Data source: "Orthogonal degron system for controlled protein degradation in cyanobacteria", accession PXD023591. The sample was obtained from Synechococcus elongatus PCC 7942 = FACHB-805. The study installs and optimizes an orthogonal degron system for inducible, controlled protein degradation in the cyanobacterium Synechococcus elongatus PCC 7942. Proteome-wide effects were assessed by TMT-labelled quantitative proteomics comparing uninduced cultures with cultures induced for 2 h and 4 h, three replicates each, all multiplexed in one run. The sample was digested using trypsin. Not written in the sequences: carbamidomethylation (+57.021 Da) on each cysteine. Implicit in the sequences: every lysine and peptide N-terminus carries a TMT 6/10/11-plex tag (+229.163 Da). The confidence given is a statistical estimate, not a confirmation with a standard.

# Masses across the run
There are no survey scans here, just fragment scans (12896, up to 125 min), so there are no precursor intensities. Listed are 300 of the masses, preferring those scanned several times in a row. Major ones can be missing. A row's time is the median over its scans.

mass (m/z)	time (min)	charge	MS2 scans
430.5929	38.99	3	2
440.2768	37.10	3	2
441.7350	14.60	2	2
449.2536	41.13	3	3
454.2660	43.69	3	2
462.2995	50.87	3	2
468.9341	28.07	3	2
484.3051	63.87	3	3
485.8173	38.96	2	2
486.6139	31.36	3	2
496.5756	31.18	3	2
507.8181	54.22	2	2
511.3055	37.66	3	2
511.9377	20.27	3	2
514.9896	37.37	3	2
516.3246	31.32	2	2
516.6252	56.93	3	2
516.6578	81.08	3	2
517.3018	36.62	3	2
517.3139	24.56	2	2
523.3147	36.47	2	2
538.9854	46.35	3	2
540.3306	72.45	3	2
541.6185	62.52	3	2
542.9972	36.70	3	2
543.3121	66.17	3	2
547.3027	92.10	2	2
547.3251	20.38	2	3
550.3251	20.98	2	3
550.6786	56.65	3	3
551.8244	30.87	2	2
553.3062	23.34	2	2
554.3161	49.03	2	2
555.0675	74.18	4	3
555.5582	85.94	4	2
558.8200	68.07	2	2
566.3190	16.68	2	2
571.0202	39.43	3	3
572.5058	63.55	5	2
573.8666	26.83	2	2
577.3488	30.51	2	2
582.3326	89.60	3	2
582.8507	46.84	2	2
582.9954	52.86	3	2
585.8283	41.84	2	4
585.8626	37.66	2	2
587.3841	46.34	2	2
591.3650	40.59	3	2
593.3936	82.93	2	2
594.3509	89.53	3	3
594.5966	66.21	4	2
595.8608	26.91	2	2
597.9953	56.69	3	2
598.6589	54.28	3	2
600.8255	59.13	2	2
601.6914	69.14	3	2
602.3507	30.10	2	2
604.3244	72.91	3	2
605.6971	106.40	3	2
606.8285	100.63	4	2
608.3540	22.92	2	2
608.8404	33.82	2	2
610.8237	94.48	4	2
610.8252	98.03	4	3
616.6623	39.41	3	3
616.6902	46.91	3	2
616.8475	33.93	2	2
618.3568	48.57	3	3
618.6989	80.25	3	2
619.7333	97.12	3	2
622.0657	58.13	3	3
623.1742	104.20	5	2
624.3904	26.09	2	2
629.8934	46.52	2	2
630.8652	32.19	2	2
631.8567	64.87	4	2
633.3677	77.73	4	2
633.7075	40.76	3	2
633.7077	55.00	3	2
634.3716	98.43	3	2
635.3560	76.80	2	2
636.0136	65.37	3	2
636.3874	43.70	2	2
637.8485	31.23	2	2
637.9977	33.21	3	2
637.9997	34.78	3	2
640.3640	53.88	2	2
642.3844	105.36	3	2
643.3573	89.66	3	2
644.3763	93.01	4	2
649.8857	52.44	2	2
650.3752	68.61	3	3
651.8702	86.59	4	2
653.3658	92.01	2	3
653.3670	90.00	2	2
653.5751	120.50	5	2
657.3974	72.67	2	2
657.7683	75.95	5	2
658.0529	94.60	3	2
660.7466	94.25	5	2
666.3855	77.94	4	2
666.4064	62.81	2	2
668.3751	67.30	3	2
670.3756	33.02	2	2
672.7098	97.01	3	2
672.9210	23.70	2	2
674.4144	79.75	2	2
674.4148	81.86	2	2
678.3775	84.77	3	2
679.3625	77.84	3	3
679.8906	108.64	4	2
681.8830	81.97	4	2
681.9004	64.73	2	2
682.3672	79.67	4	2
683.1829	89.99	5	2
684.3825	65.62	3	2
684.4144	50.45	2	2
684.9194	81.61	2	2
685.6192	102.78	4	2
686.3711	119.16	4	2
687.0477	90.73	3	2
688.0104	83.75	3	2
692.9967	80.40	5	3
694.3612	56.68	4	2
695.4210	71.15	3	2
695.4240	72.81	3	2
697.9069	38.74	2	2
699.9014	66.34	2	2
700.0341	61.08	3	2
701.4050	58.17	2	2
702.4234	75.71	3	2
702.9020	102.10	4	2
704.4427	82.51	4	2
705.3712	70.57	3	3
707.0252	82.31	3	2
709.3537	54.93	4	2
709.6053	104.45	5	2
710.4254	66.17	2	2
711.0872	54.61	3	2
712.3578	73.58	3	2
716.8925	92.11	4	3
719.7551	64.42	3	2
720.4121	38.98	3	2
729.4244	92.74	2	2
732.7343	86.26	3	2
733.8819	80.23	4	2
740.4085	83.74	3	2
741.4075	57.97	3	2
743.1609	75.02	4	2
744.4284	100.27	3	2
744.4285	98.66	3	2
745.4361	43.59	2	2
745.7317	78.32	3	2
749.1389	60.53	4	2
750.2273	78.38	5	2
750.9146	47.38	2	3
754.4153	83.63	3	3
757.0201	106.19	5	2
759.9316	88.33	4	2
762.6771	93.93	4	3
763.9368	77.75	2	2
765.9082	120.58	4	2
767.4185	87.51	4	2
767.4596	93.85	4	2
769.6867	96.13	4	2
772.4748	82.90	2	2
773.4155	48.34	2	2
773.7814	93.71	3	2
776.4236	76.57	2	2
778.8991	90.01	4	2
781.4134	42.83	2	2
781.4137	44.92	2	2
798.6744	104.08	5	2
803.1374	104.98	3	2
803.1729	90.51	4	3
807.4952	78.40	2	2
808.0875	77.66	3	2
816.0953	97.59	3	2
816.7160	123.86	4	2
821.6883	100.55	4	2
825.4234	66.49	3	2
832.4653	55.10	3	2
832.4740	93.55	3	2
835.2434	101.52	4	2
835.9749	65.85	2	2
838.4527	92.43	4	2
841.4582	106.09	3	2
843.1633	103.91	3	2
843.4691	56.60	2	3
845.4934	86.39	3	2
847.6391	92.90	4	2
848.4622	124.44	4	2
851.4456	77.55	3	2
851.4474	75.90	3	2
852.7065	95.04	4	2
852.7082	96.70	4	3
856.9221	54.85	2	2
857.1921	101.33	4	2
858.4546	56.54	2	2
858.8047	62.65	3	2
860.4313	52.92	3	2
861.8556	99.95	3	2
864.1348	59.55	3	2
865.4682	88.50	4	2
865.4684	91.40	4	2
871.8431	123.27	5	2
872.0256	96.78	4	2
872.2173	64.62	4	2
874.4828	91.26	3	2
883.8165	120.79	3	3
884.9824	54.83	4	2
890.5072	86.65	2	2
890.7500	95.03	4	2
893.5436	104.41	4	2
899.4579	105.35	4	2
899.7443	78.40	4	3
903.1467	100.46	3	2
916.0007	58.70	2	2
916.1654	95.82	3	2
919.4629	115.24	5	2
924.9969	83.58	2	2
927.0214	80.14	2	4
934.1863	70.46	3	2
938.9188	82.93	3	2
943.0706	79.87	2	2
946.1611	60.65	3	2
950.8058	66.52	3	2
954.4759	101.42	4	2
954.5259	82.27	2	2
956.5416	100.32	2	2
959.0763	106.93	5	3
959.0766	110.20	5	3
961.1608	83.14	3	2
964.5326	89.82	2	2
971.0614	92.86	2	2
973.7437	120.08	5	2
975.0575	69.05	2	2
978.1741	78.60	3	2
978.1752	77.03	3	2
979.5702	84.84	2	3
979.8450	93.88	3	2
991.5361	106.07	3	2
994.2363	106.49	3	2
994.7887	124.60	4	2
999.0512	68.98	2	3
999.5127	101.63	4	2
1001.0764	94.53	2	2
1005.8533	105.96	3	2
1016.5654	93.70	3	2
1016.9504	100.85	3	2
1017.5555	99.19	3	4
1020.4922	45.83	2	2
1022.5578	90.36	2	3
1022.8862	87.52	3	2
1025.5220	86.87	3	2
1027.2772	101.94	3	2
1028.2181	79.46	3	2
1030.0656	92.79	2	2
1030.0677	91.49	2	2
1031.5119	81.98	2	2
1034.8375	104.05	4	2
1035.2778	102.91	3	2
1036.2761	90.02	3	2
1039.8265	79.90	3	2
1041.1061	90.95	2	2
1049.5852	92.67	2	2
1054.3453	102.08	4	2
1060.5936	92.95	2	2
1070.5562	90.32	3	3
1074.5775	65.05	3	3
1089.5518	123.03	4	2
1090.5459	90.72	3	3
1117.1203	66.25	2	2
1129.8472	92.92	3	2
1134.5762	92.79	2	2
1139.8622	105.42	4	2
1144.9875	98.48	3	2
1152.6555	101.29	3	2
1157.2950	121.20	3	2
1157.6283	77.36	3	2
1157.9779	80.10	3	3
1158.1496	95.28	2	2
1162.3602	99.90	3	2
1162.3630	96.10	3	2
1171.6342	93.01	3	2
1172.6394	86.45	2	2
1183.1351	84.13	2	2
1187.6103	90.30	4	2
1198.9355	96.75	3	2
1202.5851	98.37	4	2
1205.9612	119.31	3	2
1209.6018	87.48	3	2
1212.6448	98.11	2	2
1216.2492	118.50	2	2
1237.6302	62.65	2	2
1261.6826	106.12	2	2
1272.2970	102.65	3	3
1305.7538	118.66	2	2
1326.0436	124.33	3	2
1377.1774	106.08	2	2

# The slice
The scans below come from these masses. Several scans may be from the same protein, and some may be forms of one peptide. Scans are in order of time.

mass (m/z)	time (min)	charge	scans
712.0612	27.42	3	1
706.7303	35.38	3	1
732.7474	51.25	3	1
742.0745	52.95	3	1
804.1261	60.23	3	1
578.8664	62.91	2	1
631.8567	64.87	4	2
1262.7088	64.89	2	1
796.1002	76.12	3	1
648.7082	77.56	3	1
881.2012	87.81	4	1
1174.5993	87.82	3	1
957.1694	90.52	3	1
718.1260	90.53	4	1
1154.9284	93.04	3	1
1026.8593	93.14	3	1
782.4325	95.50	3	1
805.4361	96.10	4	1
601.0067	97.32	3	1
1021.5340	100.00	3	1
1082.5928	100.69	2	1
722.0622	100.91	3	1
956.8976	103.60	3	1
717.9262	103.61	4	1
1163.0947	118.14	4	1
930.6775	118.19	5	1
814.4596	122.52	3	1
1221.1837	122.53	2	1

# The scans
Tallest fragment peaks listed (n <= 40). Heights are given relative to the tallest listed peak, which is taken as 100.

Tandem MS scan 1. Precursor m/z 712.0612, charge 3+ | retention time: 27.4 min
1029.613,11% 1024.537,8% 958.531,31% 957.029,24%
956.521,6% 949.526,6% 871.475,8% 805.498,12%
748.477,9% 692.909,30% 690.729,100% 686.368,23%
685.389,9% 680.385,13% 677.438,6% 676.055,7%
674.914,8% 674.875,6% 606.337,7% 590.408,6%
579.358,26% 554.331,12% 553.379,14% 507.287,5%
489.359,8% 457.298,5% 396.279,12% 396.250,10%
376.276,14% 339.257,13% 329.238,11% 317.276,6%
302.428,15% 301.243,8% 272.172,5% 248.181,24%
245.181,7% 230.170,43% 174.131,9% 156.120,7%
Suggested sequence: VQNDAGARPTM[Oxidation]ASTLK (99%)
Protein: Uncharacterized protein (Synpcc7942_1434, Q31NA5)
Fragment ions: 376.276 (y1); 489.359 (y2); 245.181 (y2^2); 590.408 (y3); 677.438 (y4); 748.477 (y5); 329.238 (b1); 457.298 (b2); 686.368 (b4); 1029.613 (y8-CH4SO); 680.385 (y11-H2O^2); 1024.537 (b8-NH3); 301.243 (a1); 690.729 (prec-CH4SO^3); 230.170 (whole tag)

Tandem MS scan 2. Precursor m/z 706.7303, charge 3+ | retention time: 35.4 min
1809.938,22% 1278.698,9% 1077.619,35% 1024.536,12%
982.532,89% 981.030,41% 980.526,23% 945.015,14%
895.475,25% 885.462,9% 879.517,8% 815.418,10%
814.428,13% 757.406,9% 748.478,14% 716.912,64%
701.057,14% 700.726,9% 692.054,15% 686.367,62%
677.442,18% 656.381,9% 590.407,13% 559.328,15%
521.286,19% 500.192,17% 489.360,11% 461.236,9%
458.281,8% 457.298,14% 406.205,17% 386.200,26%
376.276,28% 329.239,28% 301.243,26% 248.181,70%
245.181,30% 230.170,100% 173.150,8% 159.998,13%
Compared with scan 1, this peptide measures about 15.99 Da lighter. Recurring here: that scan's b2, b4, y1, y2, y2^2, y3, y4 and y5.
Suggested sequence: VQNDAGARPTMASTLK (99%)
Protein: Uncharacterized protein (Synpcc7942_1434, Q31NA5)
Fragment ions: 376.276 (y1); 489.360 (y2); 245.181 (y2^2); 590.407 (y3); 677.442 (y4); 748.478 (y5); 879.517 (y6); 1077.619 (y8); 716.912 (y12^2); 895.475 (y15^2); 329.239 (b1); 457.298 (b2); 686.367 (b4); 757.406 (b5); 814.428 (b6); 885.462 (b7); 521.286 (b8^2); 815.418 (b14^2); 1024.536 (b8-NH3); 301.243 (a1); 700.726 (prec-H2O^3); 701.057 (prec-NH3^3); 230.170 (whole tag)

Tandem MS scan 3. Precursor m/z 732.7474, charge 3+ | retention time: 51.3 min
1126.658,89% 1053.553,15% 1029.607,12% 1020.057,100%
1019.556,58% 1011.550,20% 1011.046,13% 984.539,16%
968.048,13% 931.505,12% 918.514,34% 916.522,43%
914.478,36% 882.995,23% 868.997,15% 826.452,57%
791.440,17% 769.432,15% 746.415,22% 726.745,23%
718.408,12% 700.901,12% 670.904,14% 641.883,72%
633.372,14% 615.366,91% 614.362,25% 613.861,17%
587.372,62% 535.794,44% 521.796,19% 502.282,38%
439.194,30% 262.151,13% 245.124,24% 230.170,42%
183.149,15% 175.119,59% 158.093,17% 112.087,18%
Suggested sequence: GTGGLPSDRPIGISNLAVSR (99%)
Protein: Uncharacterized protein (Synpcc7942_1434, Q31NA5)
Fragment ions: 175.119 (y1); 262.151 (y2); 746.415 (y7); 916.522 (y9); 1029.607 (y10); 1126.658 (y11); 641.883 (y12^2); 791.440 (y15^2); 502.282 (b4); 615.366 (b5); 914.478 (b8); 535.794 (b9^2); 769.432 (b14^2); 826.452 (b15^2); 882.995 (b16^2); 918.514 (b17^2); 968.048 (b18^2); 158.093 (y1-NH3); 245.124 (y2-NH3); 633.372 (y12-NH3^2); 1053.553 (b9-NH3); 587.372 (a5); 726.745 (prec-H2O^3); 112.087 (immonium R-NH3); 230.170 (whole tag)

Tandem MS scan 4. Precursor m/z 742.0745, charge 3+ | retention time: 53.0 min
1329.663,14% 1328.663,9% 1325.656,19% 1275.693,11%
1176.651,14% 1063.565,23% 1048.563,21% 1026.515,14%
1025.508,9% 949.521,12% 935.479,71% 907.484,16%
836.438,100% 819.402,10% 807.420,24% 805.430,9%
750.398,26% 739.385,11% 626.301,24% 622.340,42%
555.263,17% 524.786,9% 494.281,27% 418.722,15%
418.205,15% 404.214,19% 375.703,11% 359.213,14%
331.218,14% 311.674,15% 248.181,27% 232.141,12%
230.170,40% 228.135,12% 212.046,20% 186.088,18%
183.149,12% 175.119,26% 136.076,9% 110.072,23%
Suggested sequence: TYQQGQILNLPIAHGEGR (99%)
Protein: Phosphoribosylformylglycinamidine synthase subunit PurQ (purQ, Q31Q18)
Fragment ions: 175.119 (y1); 232.141 (y2); 418.205 (y4); 555.263 (y5); 626.301 (y6); 739.385 (y7); 836.438 (y8); 418.722 (y8^2); 949.521 (y9); 1063.565 (y10); 1176.651 (y11); 331.218 (b1); 494.281 (b2); 622.340 (b3); 750.398 (b4); 807.420 (b5); 935.479 (b6); 1048.563 (b7); 1275.693 (b9); 907.484 (a6); 186.088 (internal QG); 228.135 (internal LN); 110.072 (immonium H); 136.076 (immonium Y); 230.170 (whole tag)

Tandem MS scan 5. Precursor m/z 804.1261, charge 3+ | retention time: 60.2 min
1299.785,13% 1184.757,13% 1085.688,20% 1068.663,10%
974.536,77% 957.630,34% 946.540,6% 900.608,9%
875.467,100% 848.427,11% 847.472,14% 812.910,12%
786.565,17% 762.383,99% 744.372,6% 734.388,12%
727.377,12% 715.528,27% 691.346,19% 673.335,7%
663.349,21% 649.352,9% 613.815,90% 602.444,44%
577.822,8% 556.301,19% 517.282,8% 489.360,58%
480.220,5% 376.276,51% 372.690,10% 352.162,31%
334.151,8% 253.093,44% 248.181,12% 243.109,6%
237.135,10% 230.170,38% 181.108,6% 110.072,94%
Suggested sequence: GTESSAIVHDVQGNALILK (99%)
Protein: Uncharacterized protein (Synpcc7942_1434, Q31NA5)
Fragment ions: 376.276 (y1); 489.360 (y2); 602.444 (y3); 715.528 (y4); 786.565 (y5); 900.608 (y6); 957.630 (y7); 1085.688 (y8); 1184.757 (y9); 1299.785 (y10); 517.282 (b3); 691.346 (b5); 762.383 (b6); 875.467 (b7); 974.536 (b8); 556.301 (b9^2); 613.815 (b10^2); 663.349 (b11^2); 727.377 (b12^2); 812.910 (b14^2); 848.427 (b15^2); 1068.663 (y8-NH3); 673.335 (b5-H2O); 744.372 (b6-H2O); 734.388 (a6); 847.472 (a7); 946.540 (a8); 237.135 (internal VH); 243.109 (internal GNA); 253.093 (internal HD); 352.162 (internal VHD); 480.220 (internal HDVQ); 110.072 (immonium H); 230.170 (whole tag)

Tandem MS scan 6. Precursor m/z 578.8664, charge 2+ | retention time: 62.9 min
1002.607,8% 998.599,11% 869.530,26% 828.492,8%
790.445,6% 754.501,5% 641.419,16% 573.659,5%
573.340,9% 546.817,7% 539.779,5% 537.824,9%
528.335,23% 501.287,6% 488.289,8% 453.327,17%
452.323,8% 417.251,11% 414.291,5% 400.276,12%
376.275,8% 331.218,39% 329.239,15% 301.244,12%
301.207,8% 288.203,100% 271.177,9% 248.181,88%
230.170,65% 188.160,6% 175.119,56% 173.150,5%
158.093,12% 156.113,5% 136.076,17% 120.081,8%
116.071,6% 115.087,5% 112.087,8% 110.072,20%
Suggested sequence: VAQLIDLR (99%)
Protein: ATP phosphoribosyltransferase (hisG, Q31Q54)
Fragment ions: 175.119 (y1); 288.203 (y2); 828.492 (y7); 329.239 (b1); 400.276 (b2); 528.335 (b3); 641.419 (b4); 754.501 (b5); 869.530 (b6); 158.093 (y1-NH3); 271.177 (y2-NH3); 301.244 (a1); 112.087 (immonium R-NH3); 230.170 (whole tag)

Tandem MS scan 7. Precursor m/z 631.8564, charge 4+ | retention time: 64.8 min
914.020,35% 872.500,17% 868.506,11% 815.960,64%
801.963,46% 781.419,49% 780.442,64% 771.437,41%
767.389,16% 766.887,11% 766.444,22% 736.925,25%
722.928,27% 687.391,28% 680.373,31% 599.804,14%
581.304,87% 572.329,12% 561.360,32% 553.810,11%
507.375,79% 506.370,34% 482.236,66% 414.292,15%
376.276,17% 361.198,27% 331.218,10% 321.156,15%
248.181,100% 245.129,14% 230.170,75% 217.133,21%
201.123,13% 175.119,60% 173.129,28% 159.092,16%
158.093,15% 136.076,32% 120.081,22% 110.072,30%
Suggested sequence: TYGTNAIRPIGVSAITVVGSYR (99%)
Protein: Uncharacterized protein (Synpcc7942_1434, Q31NA5)
Fragment ions: 175.119 (y1); 482.236 (y4); 581.304 (y5); 680.373 (y6); 781.419 (y7); 331.218 (b1); 553.810 (b8^2); 687.391 (b11^2); 736.925 (b12^2); 780.442 (b13^2); 815.960 (b14^2); 872.500 (b15^2); 158.093 (y1-NH3); 321.156 (y2-NH3); 771.437 (b13-H2O^2); 914.020 (b16-H2O^2); 173.129 (internal TV-CO); 201.123 (internal TV); 136.076 (immonium Y); 230.170 (whole tag)

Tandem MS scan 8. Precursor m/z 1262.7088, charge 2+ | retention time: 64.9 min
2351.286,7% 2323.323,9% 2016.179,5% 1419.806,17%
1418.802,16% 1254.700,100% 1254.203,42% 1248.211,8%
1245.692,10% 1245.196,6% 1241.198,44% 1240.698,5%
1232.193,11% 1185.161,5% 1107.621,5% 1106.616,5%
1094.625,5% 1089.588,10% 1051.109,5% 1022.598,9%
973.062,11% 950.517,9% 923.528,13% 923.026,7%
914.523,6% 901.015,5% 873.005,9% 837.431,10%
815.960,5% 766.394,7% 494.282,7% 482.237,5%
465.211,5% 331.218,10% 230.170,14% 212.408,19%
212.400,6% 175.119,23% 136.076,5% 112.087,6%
Same neutral mass as scan 7, at another charge and at about the same time. Recurring here: that scan's b1, b14^2, y1 and y4.
Suggested sequence: TYGTNAIRPIGVSAITVVGSYR (90%)
Protein: Uncharacterized protein (Synpcc7942_1434, Q31NA5)
Fragment ions: 175.119 (y1); 482.237 (y4); 1418.802 (y14); 331.218 (b1); 494.282 (b2); 766.394 (b5); 837.431 (b6); 950.517 (b7); 1106.616 (b8); 815.960 (b14^2); 923.026 (b16^2); 465.211 (y4-NH3); 1089.588 (b8-NH3); 1254.203 (prec-NH3^2); 112.087 (immonium R-NH3); 136.076 (immonium Y); 230.170 (whole tag); 923.528 (b16^2+i); 1107.621 (b8+i); 1254.700 (prec-NH3^2+i); 1419.806 (y14+i)

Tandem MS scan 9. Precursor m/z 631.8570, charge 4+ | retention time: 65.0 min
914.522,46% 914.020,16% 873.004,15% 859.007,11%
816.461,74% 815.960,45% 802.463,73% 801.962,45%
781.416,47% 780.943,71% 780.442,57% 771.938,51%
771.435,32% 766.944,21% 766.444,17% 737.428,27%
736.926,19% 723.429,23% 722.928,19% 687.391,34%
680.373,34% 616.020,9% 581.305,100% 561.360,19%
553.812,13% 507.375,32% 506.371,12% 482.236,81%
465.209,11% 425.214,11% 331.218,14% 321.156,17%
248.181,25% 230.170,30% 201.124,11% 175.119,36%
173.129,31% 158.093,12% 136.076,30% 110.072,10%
Same precursor as scan 7 and at about the same time. Recurring here: that scan's b12^2, b13^2, b14^2, y1, y4, y5, y6 and y7.
Suggested sequence: TYGTNAIRPIGVSAITVVGSYR (99%)
Protein: Uncharacterized protein (Synpcc7942_1434, Q31NA5)
Fragment ions: 175.119 (y1); 425.214 (y3); 482.236 (y4); 581.305 (y5); 680.373 (y6); 781.416 (y7); 331.218 (b1); 553.812 (b8^2); 687.391 (b11^2); 736.926 (b12^2); 780.442 (b13^2); 815.960 (b14^2); 158.093 (y1-NH3); 321.156 (y2-NH3); 465.209 (y4-NH3); 771.435 (b13-H2O^2); 914.020 (b16-H2O^2); 173.129 (internal TV-CO); 201.124 (internal TV); 136.076 (immonium Y); 230.170 (whole tag); 737.428 (b12^2+i); 771.938 (b13-H2O^2+i); 780.943 (b13^2+i); 816.461 (b14^2+i)

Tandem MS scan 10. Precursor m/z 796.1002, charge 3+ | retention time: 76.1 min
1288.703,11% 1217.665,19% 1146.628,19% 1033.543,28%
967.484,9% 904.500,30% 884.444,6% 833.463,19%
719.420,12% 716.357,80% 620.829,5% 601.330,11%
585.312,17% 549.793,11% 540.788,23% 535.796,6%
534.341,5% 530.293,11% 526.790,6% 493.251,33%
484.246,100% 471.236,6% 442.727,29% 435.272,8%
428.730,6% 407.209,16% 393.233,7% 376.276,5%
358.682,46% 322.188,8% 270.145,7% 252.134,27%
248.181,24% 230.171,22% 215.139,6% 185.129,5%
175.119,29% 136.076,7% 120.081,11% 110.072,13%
Suggested sequence: YHADPATLAALEANGQVLFR (99%)
Protein: Phosphoribosylformylglycinamidine synthase subunit PurQ (purQ, Q31Q18)
Fragment ions: 175.119 (y1); 322.188 (y2); 435.272 (y3); 534.341 (y4); 719.420 (y6); 833.463 (y7); 904.500 (y8); 1033.543 (y9); 1146.628 (y10); 1217.665 (y11); 1288.703 (y12); 393.233 (b1); 530.293 (b2); 601.330 (b3); 716.357 (b4); 358.682 (b4^2); 407.209 (b5^2); 884.444 (b6); 442.727 (b6^2); 493.251 (b7^2); 549.793 (b8^2); 585.312 (b9^2); 620.829 (b10^2); 967.484 (b7-H2O); 484.246 (b7-H2O^2); 540.788 (b8-H2O^2); 185.129 (internal LA); 215.139 (internal TL); 252.134 (internal PAT-H2O); 270.145 (internal PAT); 110.072 (immonium H); 120.081 (immonium F); 136.076 (immonium Y); 230.171 (whole tag)

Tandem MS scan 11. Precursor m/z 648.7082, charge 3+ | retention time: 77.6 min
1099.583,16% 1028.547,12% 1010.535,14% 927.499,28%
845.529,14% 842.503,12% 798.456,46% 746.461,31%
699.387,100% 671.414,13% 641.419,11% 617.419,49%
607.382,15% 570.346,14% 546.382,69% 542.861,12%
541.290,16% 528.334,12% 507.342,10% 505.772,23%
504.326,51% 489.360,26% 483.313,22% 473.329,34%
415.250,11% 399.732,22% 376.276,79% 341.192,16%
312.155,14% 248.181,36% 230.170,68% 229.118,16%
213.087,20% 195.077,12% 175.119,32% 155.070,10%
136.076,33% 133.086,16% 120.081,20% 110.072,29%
Suggested sequence: GPVSEVETAVEAGLK (99%)
Protein: Carboxysome shell protein CcmK3 (ccmK3, Q31RK3)
Fragment ions: 376.276 (y1); 489.360 (y2); 546.382 (y3); 617.419 (y4); 746.461 (y5); 845.529 (y6); 483.313 (b3); 570.346 (b4); 699.387 (b5); 798.456 (b6); 927.499 (b7); 1028.547 (b8); 1099.583 (b9); 1010.535 (b8-H2O); 229.118 (internal EV); 230.170 (whole tag)

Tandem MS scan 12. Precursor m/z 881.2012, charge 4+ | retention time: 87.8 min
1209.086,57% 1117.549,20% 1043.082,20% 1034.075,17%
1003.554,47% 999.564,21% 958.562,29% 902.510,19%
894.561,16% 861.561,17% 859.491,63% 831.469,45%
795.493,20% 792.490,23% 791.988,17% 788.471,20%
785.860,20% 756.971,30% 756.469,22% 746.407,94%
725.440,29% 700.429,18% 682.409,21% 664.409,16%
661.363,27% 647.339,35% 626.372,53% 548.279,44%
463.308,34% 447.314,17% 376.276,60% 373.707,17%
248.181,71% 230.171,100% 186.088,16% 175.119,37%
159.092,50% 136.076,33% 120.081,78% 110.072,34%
Suggested sequence: M[Oxidation]NVGVIVFPGSNCDRDVQWVTAGLLGQSTR (90%)
Protein: Phosphoribosylformylglycinamidine synthase subunit PurQ (purQ, Q31Q18)
Fragment ions: 175.119 (y1); 548.279 (y5); 661.363 (y6); 831.469 (y8); 902.510 (y9); 1003.554 (y10); 1209.086 (y22^2); 647.339 (b4); 746.407 (b5); 859.491 (b6); 958.562 (b7); 1117.549 (b18^2); 682.409 (b5-CH4SO); 795.493 (b6-CH4SO); 894.561 (b7-CH4SO); 186.088 (internal GQ); 120.081 (immonium F); 159.092 (immonium W); 230.171 (whole tag)

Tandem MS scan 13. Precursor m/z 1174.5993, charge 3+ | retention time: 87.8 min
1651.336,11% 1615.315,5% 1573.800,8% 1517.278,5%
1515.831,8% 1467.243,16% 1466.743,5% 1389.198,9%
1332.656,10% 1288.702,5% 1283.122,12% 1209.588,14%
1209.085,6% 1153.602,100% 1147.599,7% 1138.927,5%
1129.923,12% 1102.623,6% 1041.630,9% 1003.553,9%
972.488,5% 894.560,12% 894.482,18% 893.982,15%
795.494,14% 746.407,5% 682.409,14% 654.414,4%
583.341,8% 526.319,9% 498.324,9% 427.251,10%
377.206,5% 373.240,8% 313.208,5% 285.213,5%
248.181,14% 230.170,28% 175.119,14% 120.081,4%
The same neutral mass as scan 12, at another charge and at about the same time. Shared peaks include that scan's b5, y1, y10 and y22^2.
Suggested sequence: M[Oxidation]NVGVIVFPGSNCDRDVQWVTAGLLGQSTR (90%)
Protein: Phosphoribosylformylglycinamidine synthase subunit PurQ (purQ, Q31Q18)
Fragment ions: 175.119 (y1); 1003.553 (y10); 1102.623 (y11); 1288.702 (y12); 1515.831 (y14); 893.982 (y16^2); 1209.085 (y22^2); 1466.743 (y27^2); 377.206 (b1); 746.407 (b5); 427.251 (b2-CH4SO); 526.319 (b3-CH4SO); 583.341 (b4-CH4SO); 682.409 (b5-CH4SO); 795.494 (b6-CH4SO); 894.560 (b7-CH4SO); 1041.630 (b8-CH4SO); 1615.315 (b28-NH3^2); 120.081 (immonium F); 230.170 (whole tag); 894.482 (y16^2+i); 1209.588 (y22^2+i); 1467.243 (y27^2+i)

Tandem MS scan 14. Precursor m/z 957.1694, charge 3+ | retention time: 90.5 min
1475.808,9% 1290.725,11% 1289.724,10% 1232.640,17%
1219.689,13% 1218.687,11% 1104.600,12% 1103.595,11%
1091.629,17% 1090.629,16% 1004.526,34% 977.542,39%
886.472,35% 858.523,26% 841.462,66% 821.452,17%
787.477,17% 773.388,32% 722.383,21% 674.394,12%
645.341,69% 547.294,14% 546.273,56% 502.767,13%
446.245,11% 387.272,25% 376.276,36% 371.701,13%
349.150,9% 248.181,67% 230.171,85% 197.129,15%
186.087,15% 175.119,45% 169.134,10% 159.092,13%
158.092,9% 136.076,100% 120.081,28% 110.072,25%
Suggested sequence: NSDVPVYVEYGQAQLGVVGYDVLR (99%)
Protein: ATP phosphoribosyltransferase (hisG, Q31Q54)
Fragment ions: 175.119 (y1); 387.272 (y3); 722.383 (y6); 821.452 (y7); 977.542 (y9); 1090.629 (y10); 1218.687 (y11); 1289.724 (y12); 546.273 (b3); 645.341 (b4); 841.462 (b6); 1004.526 (b7); 1103.595 (b8); 1232.640 (b9); 158.092 (y1-NH3); 169.134 (internal VP-CO); 186.087 (internal GQ); 197.129 (internal VP); 349.150 (internal YGQ); 136.076 (immonium Y); 230.171 (whole tag); 1091.629 (y10+i); 1104.600 (b8+i); 1219.689 (y11+i); 1290.725 (y12+i)

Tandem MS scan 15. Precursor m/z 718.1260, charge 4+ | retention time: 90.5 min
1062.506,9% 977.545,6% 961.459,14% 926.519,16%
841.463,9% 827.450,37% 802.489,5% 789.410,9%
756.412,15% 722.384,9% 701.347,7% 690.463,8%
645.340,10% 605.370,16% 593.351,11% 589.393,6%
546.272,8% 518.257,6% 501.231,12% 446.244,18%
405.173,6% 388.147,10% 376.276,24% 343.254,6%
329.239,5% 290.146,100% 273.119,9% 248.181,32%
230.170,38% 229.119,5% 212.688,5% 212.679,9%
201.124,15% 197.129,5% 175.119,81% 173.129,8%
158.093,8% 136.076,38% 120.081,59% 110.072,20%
Same neutral mass as scan 14, in a different charge state and at about the same time. Recurring here: that scan's b3, b4, b6, y1, y6 and y9.
Suggested sequence: NSDVPVYVEYGQAQLGVVGYDVLR (90%)
Protein: ATP phosphoribosyltransferase (hisG, Q31Q54)
Fragment ions: 175.119 (y1); 722.384 (y6); 977.545 (y9); 546.272 (b3); 645.340 (b4); 841.463 (b6); 158.093 (y1-NH3); 136.076 (immonium Y); 230.170 (whole tag)

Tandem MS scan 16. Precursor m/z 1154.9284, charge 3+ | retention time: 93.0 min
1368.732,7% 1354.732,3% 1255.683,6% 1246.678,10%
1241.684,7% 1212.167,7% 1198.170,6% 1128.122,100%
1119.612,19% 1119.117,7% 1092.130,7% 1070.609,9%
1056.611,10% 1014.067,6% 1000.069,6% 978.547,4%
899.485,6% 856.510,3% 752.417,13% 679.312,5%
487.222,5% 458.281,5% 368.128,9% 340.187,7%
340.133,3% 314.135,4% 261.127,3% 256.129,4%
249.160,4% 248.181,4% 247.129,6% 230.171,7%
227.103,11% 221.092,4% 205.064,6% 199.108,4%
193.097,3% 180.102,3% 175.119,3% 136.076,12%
Suggested sequence: IDRIESAFGLRPVASNAIDPASPELM[Oxidation]GYLD (90%)
Protein: Uncharacterized protein (Synpcc7942_1434, Q31NA5)
Fragment ions: 247.129 (y2); 458.281 (b2); 856.510 (b5); 978.547 (b16^2); 1014.067 (b17^2); 1070.609 (b18^2); 1128.122 (b19^2); 1212.167 (b21^2); 1255.683 (b22^2); 1368.732 (b24^2); 1119.117 (b19-H2O^2); 1119.612 (b19-NH3^2); 1246.678 (b22-H2O^2); 193.097 (internal GY-CO); 199.108 (internal PE-CO); 205.064 (internal M[Oxidation]G); 221.092 (internal GY); 227.103 (internal PE); 256.129 (internal PAS); 261.127 (internal LM[Oxidation]); 314.135 (internal SPE); 340.187 (internal PEL); 368.128 (internal M[Oxidation]GY); 487.222 (internal PELM[Oxidation]); 136.076 (immonium Y); 230.171 (whole tag)

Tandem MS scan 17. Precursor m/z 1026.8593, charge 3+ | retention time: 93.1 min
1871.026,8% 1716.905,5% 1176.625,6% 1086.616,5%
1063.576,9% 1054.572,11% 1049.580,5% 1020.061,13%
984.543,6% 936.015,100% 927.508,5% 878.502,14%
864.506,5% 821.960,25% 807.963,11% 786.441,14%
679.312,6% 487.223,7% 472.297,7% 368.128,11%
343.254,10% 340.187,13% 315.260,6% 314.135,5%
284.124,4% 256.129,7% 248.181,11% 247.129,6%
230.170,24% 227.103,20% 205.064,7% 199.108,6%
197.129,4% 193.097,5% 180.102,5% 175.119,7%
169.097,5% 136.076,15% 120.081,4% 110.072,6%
Compared with scan 16, this peptide measures about 384.21 Da lighter. Recurring here: that scan's y2. Shifted by that mass, divided by the ion's charge: scan 16's b5 to 472.297 (b2 here), b16^2 to 786.441 (b13^2 here), b17^2 to 821.960 (b14^2 here), b18^2 to 878.502 (b15^2 here), b19^2 to 936.015 (b16^2 here).
Suggested sequence: IESAFGLRPVASNAIDPASPELM[Oxidation]GYLD (90%)
Protein: Uncharacterized protein (Synpcc7942_1434, Q31NA5)
Fragment ions: 247.129 (y2); 343.254 (b1); 472.297 (b2); 786.441 (b13^2); 821.960 (b14^2); 878.502 (b15^2); 1871.026 (b16); 936.015 (b16^2); 984.543 (b17^2); 1020.061 (b18^2); 1063.576 (b19^2); 1176.625 (b21^2); 1086.616 (b8-NH3); 927.508 (b16-NH3^2); 1054.572 (b19-H2O^2); 315.260 (a1); 169.097 (internal PA); 197.129 (internal PV); 199.108 (internal PE-CO); 205.064 (internal M[Oxidation]G); 227.103 (internal PE); 256.129 (internal PAS); 284.124 (internal DPA); 314.135 (internal SPE); 340.187 (internal PEL); 368.128 (internal M[Oxidation]GY); 487.223 (internal PELM[Oxidation]); 120.081 (immonium F); 136.076 (immonium Y); 230.170 (whole tag)

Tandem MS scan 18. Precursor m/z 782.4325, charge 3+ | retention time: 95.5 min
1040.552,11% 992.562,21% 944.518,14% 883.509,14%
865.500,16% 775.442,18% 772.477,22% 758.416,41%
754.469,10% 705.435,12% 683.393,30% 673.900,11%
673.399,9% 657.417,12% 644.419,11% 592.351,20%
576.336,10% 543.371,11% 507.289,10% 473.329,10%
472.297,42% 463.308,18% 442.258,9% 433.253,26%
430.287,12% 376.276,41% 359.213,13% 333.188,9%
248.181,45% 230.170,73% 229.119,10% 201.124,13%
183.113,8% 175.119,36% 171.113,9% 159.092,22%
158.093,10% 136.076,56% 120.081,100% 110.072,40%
Suggested sequence: VTITQYGLAESAQFFVSVR (90%)
Protein: Carboxysome shell protein CcmK3 (ccmK3, Q31RK3)
Fragment ions: 175.119 (y1); 1040.552 (y9); 430.287 (b2); 543.371 (b3); 644.419 (b4); 772.477 (b5); 992.562 (b7); 158.093 (y1-NH3); 754.469 (b5-H2O); 120.081 (immonium F); 136.076 (immonium Y); 230.170 (whole tag)
Probable second peptide in the scan: EIPNVTFAADLSVPTINTGR, 3+, precursor 782.10. Ions: 333.188 (y3); 472.297 (b2); 683.393 (b4); 758.416 (y7); 883.509 (b6); 944.518 (y9)

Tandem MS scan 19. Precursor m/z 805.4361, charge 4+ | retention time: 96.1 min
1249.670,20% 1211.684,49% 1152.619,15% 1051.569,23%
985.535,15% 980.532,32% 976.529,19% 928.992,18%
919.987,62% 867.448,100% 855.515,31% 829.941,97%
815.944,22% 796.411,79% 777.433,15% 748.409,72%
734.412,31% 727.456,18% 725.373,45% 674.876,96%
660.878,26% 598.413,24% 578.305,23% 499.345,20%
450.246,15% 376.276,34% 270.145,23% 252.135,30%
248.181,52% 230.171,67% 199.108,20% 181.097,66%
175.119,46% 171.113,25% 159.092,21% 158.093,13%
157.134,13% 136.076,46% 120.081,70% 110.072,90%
Suggested sequence: VGLVEQIGGEHFYPTLPTAIAAFQQFR (99%)
Protein: Similar to plant sulfate transporter (Synpcc7942_1380, Q54756)
Fragment ions: 175.119 (y1); 450.246 (y3); 578.305 (y4); 725.373 (y5); 796.411 (y6); 867.448 (y7); 980.532 (y8); 1051.569 (y9); 1152.619 (y10); 1249.670 (y11); 499.345 (b3); 598.413 (b4); 727.456 (b5); 855.515 (b6); 1211.684 (b10); 674.876 (b11^2); 748.409 (b12^2); 829.941 (b13^2); 928.992 (b15^2); 985.535 (b16^2); 158.093 (y1-NH3); 919.987 (b15-H2O^2); 976.529 (b16-H2O^2); 171.113 (internal GL); 181.097 (internal PT-H2O); 199.108 (internal PT); 252.135 (internal PTA-H2O); 270.145 (internal PTA); 110.072 (immonium H); 120.081 (immonium F); 136.076 (immonium Y); 230.171 (whole tag)

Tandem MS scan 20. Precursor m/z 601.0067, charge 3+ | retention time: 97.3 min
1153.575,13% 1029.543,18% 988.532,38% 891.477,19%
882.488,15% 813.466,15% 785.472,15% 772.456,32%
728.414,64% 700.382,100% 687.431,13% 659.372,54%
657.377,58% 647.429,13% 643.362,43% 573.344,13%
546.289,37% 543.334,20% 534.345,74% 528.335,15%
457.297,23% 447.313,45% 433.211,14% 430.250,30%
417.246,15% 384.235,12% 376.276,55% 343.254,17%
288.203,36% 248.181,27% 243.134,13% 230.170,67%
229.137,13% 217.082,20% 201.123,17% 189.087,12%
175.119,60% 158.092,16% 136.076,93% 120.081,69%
Suggested sequence: INADGISELIEELR (99%)
Protein: ATP phosphoribosyltransferase (hisG, Q31Q54)
Fragment ions: 175.119 (y1); 288.203 (y2); 417.246 (y3); 546.289 (y4); 659.372 (y5); 772.456 (y6); 988.532 (y8); 343.254 (b1); 457.297 (b2); 528.335 (b3); 643.362 (b4); 700.382 (b5); 813.466 (b6); 1029.543 (b8); 158.092 (y1-NH3); 882.488 (b7-H2O); 785.472 (a6); 189.087 (internal SE-CO); 201.123 (internal IS); 217.082 (internal SE); 243.134 (internal EL); 230.170 (whole tag)

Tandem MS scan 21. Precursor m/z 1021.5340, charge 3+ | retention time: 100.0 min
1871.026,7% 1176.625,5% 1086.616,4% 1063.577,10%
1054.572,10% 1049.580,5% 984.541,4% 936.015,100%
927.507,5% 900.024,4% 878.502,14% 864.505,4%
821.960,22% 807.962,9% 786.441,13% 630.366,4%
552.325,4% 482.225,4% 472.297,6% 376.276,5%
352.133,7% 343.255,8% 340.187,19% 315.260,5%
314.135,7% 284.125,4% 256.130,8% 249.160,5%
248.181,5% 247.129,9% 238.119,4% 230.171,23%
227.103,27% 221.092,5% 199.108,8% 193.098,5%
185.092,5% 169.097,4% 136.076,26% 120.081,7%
Relative to scan 17, this peptide measures about 15.98 Da lighter. Recurring here: scan 17's b14^2, b15^2, b16, b16^2, b17^2, b19^2, b21^2 and y2.
Suggested sequence: IESAFGLRPVASNAIDPASPELMGYLD (90%)
Protein: Uncharacterized protein (Synpcc7942_1434, Q31NA5)
Fragment ions: 247.129 (y2); 343.255 (b1); 472.297 (b2); 630.366 (b4); 552.325 (b8^2); 786.441 (b13^2); 821.960 (b14^2); 878.502 (b15^2); 1871.026 (b16); 936.015 (b16^2); 984.541 (b17^2); 1063.577 (b19^2); 1176.625 (b21^2); 1086.616 (b8-NH3); 927.507 (b16-NH3^2); 1054.572 (b19-H2O^2); 315.260 (a1); 169.097 (internal PA); 185.092 (internal SP); 193.098 (internal GY-CO); 199.108 (internal PE-CO); 221.092 (internal GY); 227.103 (internal PE); 238.119 (internal PAS-H2O); 256.130 (internal PAS); 284.125 (internal DPA); 314.135 (internal SPE); 340.187 (internal PEL); 352.133 (internal MGY); 482.225 (internal PASPE); 120.081 (immonium F); 136.076 (immonium Y); 230.171 (whole tag)

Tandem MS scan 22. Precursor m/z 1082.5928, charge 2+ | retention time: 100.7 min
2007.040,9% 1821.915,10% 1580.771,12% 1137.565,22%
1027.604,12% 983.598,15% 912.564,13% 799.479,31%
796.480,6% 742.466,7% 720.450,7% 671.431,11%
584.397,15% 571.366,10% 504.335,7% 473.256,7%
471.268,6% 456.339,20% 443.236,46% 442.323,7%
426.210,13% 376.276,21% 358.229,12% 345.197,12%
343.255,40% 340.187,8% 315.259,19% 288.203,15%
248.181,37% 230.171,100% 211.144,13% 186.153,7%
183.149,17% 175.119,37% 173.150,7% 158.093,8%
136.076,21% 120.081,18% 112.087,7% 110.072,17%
Suggested sequence: LLQSAGLDFSAFLEPGNR (90%)
Protein: ATP phosphoribosyltransferase (hisG, Q31Q54)
Fragment ions: 175.119 (y1); 443.236 (y4); 1137.565 (y10); 1580.771 (y15); 1821.915 (y17); 343.255 (b1); 456.339 (b2); 584.397 (b3); 671.431 (b4); 742.466 (b5); 912.564 (b7); 1027.604 (b8); 158.093 (y1-NH3); 426.210 (y4-NH3); 315.259 (a1); 340.187 (internal LEP); 112.087 (immonium R-NH3); 120.081 (immonium F); 230.171 (whole tag)

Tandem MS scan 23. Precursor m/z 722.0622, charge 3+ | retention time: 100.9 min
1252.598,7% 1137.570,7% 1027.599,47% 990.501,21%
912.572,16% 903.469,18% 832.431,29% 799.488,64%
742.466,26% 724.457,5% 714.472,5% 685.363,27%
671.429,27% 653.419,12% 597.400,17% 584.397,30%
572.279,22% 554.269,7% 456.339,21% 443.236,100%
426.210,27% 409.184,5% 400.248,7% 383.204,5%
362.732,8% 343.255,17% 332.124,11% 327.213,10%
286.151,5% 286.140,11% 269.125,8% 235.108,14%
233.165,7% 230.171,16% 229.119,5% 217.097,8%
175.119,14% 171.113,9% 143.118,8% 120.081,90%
Same neutral mass as scan 22, at another charge and at about the same time. Recurring here: scan 22's b3, b4, b5, b7, b8, y1, y4 and y10.
Suggested sequence: LLQSAGLDFSAFLEPGNR (99%)
Protein: ATP phosphoribosyltransferase (hisG, Q31Q54)
Fragment ions: 175.119 (y1); 443.236 (y4); 572.279 (y5); 685.363 (y6); 832.431 (y7); 903.469 (y8); 990.501 (y9); 1137.570 (y10); 1252.598 (y11); 343.255 (b1); 456.339 (b2); 584.397 (b3); 671.429 (b4); 742.466 (b5); 799.488 (b6); 912.572 (b7); 1027.599 (b8); 426.210 (y4-NH3); 554.269 (y5-H2O); 653.419 (b4-H2O); 724.457 (b5-H2O); 714.472 (a5); 143.118 (internal GL-CO); 171.113 (internal GL); 217.097 (internal FS-H2O); 229.119 (internal LD); 235.108 (internal FS); 269.125 (internal PGN); 286.140 (internal GLD); 120.081 (immonium F); 230.171 (whole tag)

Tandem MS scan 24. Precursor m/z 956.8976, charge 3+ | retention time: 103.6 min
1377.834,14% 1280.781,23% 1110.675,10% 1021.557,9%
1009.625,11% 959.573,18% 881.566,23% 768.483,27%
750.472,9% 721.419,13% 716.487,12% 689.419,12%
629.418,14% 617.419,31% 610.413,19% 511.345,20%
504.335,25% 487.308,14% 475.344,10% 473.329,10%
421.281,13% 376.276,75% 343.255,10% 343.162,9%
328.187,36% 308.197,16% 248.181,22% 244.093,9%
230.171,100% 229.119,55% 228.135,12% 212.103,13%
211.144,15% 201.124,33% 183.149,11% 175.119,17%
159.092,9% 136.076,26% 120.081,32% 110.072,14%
Suggested sequence: PIAVGTIQTLGFPPIIAAADAM[Oxidation]VK (90%)
Protein: Carboxysome shell protein CcmK3 (ccmK3, Q31RK3)
Fragment ions: 376.276 (y1); 475.344 (y2); 1021.557 (y8); 721.419 (y12^2); 511.345 (b3); 610.413 (b4); 768.483 (b6); 881.566 (b7); 1009.625 (b8); 1110.675 (b9); 1280.781 (b11); 629.418 (y4-CH4SO); 1377.834 (y12-CH4SO); 689.419 (y12-CH4SO^2); 750.472 (b6-H2O); 228.135 (internal AVG); 308.197 (internal PPI); 421.281 (internal PPII); 120.081 (immonium F); 230.171 (whole tag)

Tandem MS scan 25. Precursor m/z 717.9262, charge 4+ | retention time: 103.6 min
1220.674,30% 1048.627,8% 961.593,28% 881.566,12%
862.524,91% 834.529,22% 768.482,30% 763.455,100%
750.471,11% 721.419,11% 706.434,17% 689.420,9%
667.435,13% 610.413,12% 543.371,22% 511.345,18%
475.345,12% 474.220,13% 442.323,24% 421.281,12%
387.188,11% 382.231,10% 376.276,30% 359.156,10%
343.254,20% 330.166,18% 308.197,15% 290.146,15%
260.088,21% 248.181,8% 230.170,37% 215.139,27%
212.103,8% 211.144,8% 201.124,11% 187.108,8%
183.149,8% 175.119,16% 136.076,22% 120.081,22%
The same neutral mass as scan 24, at another charge and at about the same time. Shared peaks include that scan's b3, b4, b6, b7, y1, y2 and y12^2.
Suggested sequence: PIAVGTIQTLGFPPIIAAADAM[Oxidation]VK (90%)
Protein: Carboxysome shell protein CcmK3 (ccmK3, Q31RK3)
Fragment ions: 376.276 (y1); 475.345 (y2); 721.419 (y12^2); 511.345 (b3); 610.413 (b4); 667.435 (b5); 768.482 (b6); 881.566 (b7); 689.420 (y12-CH4SO^2); 750.471 (b6-H2O); 308.197 (internal PPI); 421.281 (internal PPII); 120.081 (immonium F); 230.170 (whole tag)

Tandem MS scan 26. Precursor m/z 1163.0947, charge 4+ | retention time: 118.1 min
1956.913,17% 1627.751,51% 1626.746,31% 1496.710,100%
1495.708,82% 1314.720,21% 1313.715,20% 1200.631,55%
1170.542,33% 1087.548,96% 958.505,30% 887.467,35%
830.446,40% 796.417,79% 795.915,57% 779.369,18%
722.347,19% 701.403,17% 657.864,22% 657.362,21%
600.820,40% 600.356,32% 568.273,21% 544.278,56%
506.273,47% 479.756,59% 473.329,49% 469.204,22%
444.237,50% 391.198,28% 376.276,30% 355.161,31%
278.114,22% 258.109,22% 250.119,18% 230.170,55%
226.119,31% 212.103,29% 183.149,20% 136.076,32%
Suggested sequence: AVAETEGAELINYIVIPNPQENVETVMPIDFTAESEPFRS (90%)
Protein: Carboxysome shell protein CcmK3 (ccmK3, Q31RK3)
Fragment ions: 506.273 (y4); 722.347 (y6); 1170.542 (y10); 1495.708 (y13); 1626.746 (y14); 600.356 (b4); 701.403 (b5); 830.446 (b6); 887.467 (b7); 958.505 (b8); 1087.548 (b9); 1200.631 (b10); 1313.715 (b11); 258.109 (internal EGA); 355.161 (internal PQE); 391.198 (internal INY); 469.204 (internal NPQE); 568.273 (internal PQENV); 136.076 (immonium Y); 230.170 (whole tag); 1314.720 (b11+i); 1496.710 (y13+i); 1627.751 (y14+i)

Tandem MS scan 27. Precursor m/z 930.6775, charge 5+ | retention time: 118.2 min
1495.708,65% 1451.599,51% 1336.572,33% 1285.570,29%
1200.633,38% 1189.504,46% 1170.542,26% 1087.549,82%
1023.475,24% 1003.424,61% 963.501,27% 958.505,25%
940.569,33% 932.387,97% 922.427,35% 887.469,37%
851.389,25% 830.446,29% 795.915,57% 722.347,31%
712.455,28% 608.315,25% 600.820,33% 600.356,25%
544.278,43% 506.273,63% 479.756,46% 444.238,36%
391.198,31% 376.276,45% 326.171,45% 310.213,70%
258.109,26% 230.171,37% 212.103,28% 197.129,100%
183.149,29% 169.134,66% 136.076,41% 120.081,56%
Same neutral mass as scan 26, at another charge and at about the same time. Recurring here: that scan's b7, b8, b9, b10, y4, y6, y10 and y13.
Suggested sequence: AVAETEGAELINYIVIPNPQENVETVMPIDFTAESEPFRS (90%)
Protein: Carboxysome shell protein CcmK3 (ccmK3, Q31RK3)
Fragment ions: 506.273 (y4); 722.347 (y6); 851.389 (y7); 922.427 (y8); 1023.475 (y9); 1170.542 (y10); 1285.570 (y11); 1495.708 (y13); 600.356 (b4); 830.446 (b6); 887.469 (b7); 958.505 (b8); 1087.549 (b9); 1200.633 (b10); 258.109 (internal EGA); 310.213 (internal VIP); 326.171 (internal PID); 391.198 (internal INY); 120.081 (immonium F); 136.076 (immonium Y); 230.171 (whole tag)

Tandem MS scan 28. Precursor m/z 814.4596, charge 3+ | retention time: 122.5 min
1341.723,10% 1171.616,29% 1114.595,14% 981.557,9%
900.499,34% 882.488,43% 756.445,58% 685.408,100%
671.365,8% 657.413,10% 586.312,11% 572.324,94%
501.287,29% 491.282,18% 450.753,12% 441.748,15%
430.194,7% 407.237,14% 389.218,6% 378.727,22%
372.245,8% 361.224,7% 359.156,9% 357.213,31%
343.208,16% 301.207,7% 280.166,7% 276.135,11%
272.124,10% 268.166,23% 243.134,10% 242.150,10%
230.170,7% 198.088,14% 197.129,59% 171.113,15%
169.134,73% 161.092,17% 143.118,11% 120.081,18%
Suggested sequence: AAEAIAGSVDGLGLFAGLLEPVAA (99%)
Protein: Phosphoribosylformylglycinamidine synthase subunit PurQ (purQ, Q31Q18)
Fragment ions: 161.092 (y2); 357.213 (y4); 301.207 (b1); 372.245 (b2); 501.287 (b3); 572.324 (b4); 685.408 (b5); 756.445 (b6); 900.499 (b8); 1114.595 (b10); 1171.616 (b11); 1341.723 (b13); 242.150 (y3-H2O); 882.488 (b8-H2O); 981.557 (b9-H2O); 657.413 (a5); 143.118 (internal GL-CO); 169.134 (internal PV-CO); 171.113 (internal GL); 197.129 (internal PV); 243.134 (internal LE); 268.166 (internal PVA); 272.124 (internal AEA); 276.135 (internal FAG); 359.156 (internal GSVD); 389.218 (internal GLFA); 120.081 (immonium F); 230.170 (whole tag)

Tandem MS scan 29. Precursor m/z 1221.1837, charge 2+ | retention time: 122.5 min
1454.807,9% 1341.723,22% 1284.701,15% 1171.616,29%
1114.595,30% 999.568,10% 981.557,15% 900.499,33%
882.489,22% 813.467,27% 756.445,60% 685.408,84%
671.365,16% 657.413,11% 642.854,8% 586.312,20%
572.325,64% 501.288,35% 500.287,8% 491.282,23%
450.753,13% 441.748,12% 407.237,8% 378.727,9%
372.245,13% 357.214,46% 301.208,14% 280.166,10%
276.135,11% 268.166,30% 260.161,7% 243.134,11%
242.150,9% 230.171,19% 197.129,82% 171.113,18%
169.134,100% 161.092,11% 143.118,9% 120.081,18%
Same neutral mass as scan 28, in a different charge state and at about the same time. The peaks in common include that scan's b5, b6, b8, b10, b11, b13, y2 and y4.
Suggested sequence: AAEAIAGSVDGLGLFAGLLEPVAA (99%)
Protein: Phosphoribosylformylglycinamidine synthase subunit PurQ (purQ, Q31Q18)
Fragment ions: 161.092 (y2); 260.161 (y3); 357.214 (y4); 301.208 (b1); 372.245 (b2); 501.288 (b3); 572.325 (b4); 685.408 (b5); 756.445 (b6); 813.467 (b7); 900.499 (b8); 999.568 (b9); 1114.595 (b10); 1171.616 (b11); 1284.701 (b12); 1341.723 (b13); 1454.807 (b14); 242.150 (y3-H2O); 882.489 (b8-H2O); 981.557 (b9-H2O); 657.413 (a5); 143.118 (internal GL-CO); 169.134 (internal PV-CO); 171.113 (internal GL); 197.129 (internal PV); 243.134 (internal LE); 268.166 (internal PVA); 276.135 (internal FAG); 120.081 (immonium F); 230.171 (whole tag)

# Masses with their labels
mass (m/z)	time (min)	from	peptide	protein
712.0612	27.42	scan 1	VQNDAGARPTM[Oxidation]ASTLK	Uncharacterized protein (Q31NA5)
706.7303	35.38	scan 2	VQNDAGARPTMASTLK	Uncharacterized protein (Q31NA5)
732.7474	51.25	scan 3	GTGGLPSDRPIGISNLAVSR	Uncharacterized protein (Q31NA5)
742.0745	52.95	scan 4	TYQQGQILNLPIAHGEGR	purQ
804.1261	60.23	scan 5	GTESSAIVHDVQGNALILK	Uncharacterized protein (Q31NA5)
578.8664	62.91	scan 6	VAQLIDLR	hisG
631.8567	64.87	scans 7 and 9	TYGTNAIRPIGVSAITVVGSYR	Uncharacterized protein (Q31NA5)
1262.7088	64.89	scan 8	TYGTNAIRPIGVSAITVVGSYR	Uncharacterized protein (Q31NA5)
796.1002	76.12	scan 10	YHADPATLAALEANGQVLFR	purQ
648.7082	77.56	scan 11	GPVSEVETAVEAGLK	ccmK3
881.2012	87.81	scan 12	M[Oxidation]NVGVIVFPGSNCDRDVQWVTAGLLGQSTR	purQ
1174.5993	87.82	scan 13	M[Oxidation]NVGVIVFPGSNCDRDVQWVTAGLLGQSTR	purQ
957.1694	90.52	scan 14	NSDVPVYVEYGQAQLGVVGYDVLR	hisG
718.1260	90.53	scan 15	NSDVPVYVEYGQAQLGVVGYDVLR	hisG
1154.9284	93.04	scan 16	IDRIESAFGLRPVASNAIDPASPELM[Oxidation]GYLD	Uncharacterized protein (Q31NA5)
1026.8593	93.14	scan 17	IESAFGLRPVASNAIDPASPELM[Oxidation]GYLD	Uncharacterized protein (Q31NA5)
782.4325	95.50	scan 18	VTITQYGLAESAQFFVSVR	ccmK3
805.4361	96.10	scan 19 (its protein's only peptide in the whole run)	VGLVEQIGGEHFYPTLPTAIAAFQQFR	Similar to plant sulfate transporter (Q54756) (rests on one peptide)
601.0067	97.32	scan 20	INADGISELIEELR	hisG
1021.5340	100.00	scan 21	IESAFGLRPVASNAIDPASPELMGYLD	Uncharacterized protein (Q31NA5)
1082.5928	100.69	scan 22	LLQSAGLDFSAFLEPGNR	hisG
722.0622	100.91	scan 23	LLQSAGLDFSAFLEPGNR	hisG
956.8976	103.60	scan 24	PIAVGTIQTLGFPPIIAAADAM[Oxidation]VK	ccmK3
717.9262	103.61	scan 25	PIAVGTIQTLGFPPIIAAADAM[Oxidation]VK	ccmK3
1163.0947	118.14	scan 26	AVAETEGAELINYIVIPNPQENVETVMPIDFTAESEPFRS	ccmK3
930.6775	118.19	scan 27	AVAETEGAELINYIVIPNPQENVETVMPIDFTAESEPFRS	ccmK3
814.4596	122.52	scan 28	AAEAIAGSVDGLGLFAGLLEPVAA	purQ
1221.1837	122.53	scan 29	AAEAIAGSVDGLGLFAGLLEPVAA	purQ

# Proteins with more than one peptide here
- Scans 1, 2, 3, 5, 7, 8, 9, 16, 17 and 21: 6 peptides of Uncharacterized protein (Synpcc7942_1434, Q31NA5). These scans cover residues 77-137 and 154-199 of its 199 residues.
- Scans 4, 10, 12, 13, 28 and 29: 4 peptides of Phosphoribosylformylglycinamidine synthase subunit PurQ (purQ, Q31Q18). These scans cover residues 1-30, 129-166 and 198-221 of its 221 residues.
- Scans 6, 14, 15, 20, 22 and 23: 4 peptides of ATP phosphoribosyltransferase (hisG, Q31Q54). These scans cover residues 18-35, 53-76, 82-89 and 194-207 of its 218 residues.
- Scans 11, 18, 24, 25, 26 and 27: 4 peptides of Carboxysome shell protein CcmK3 (ccmK3, Q31RK3). These scans cover residues 2-25 and 29-102 of its 102 residues.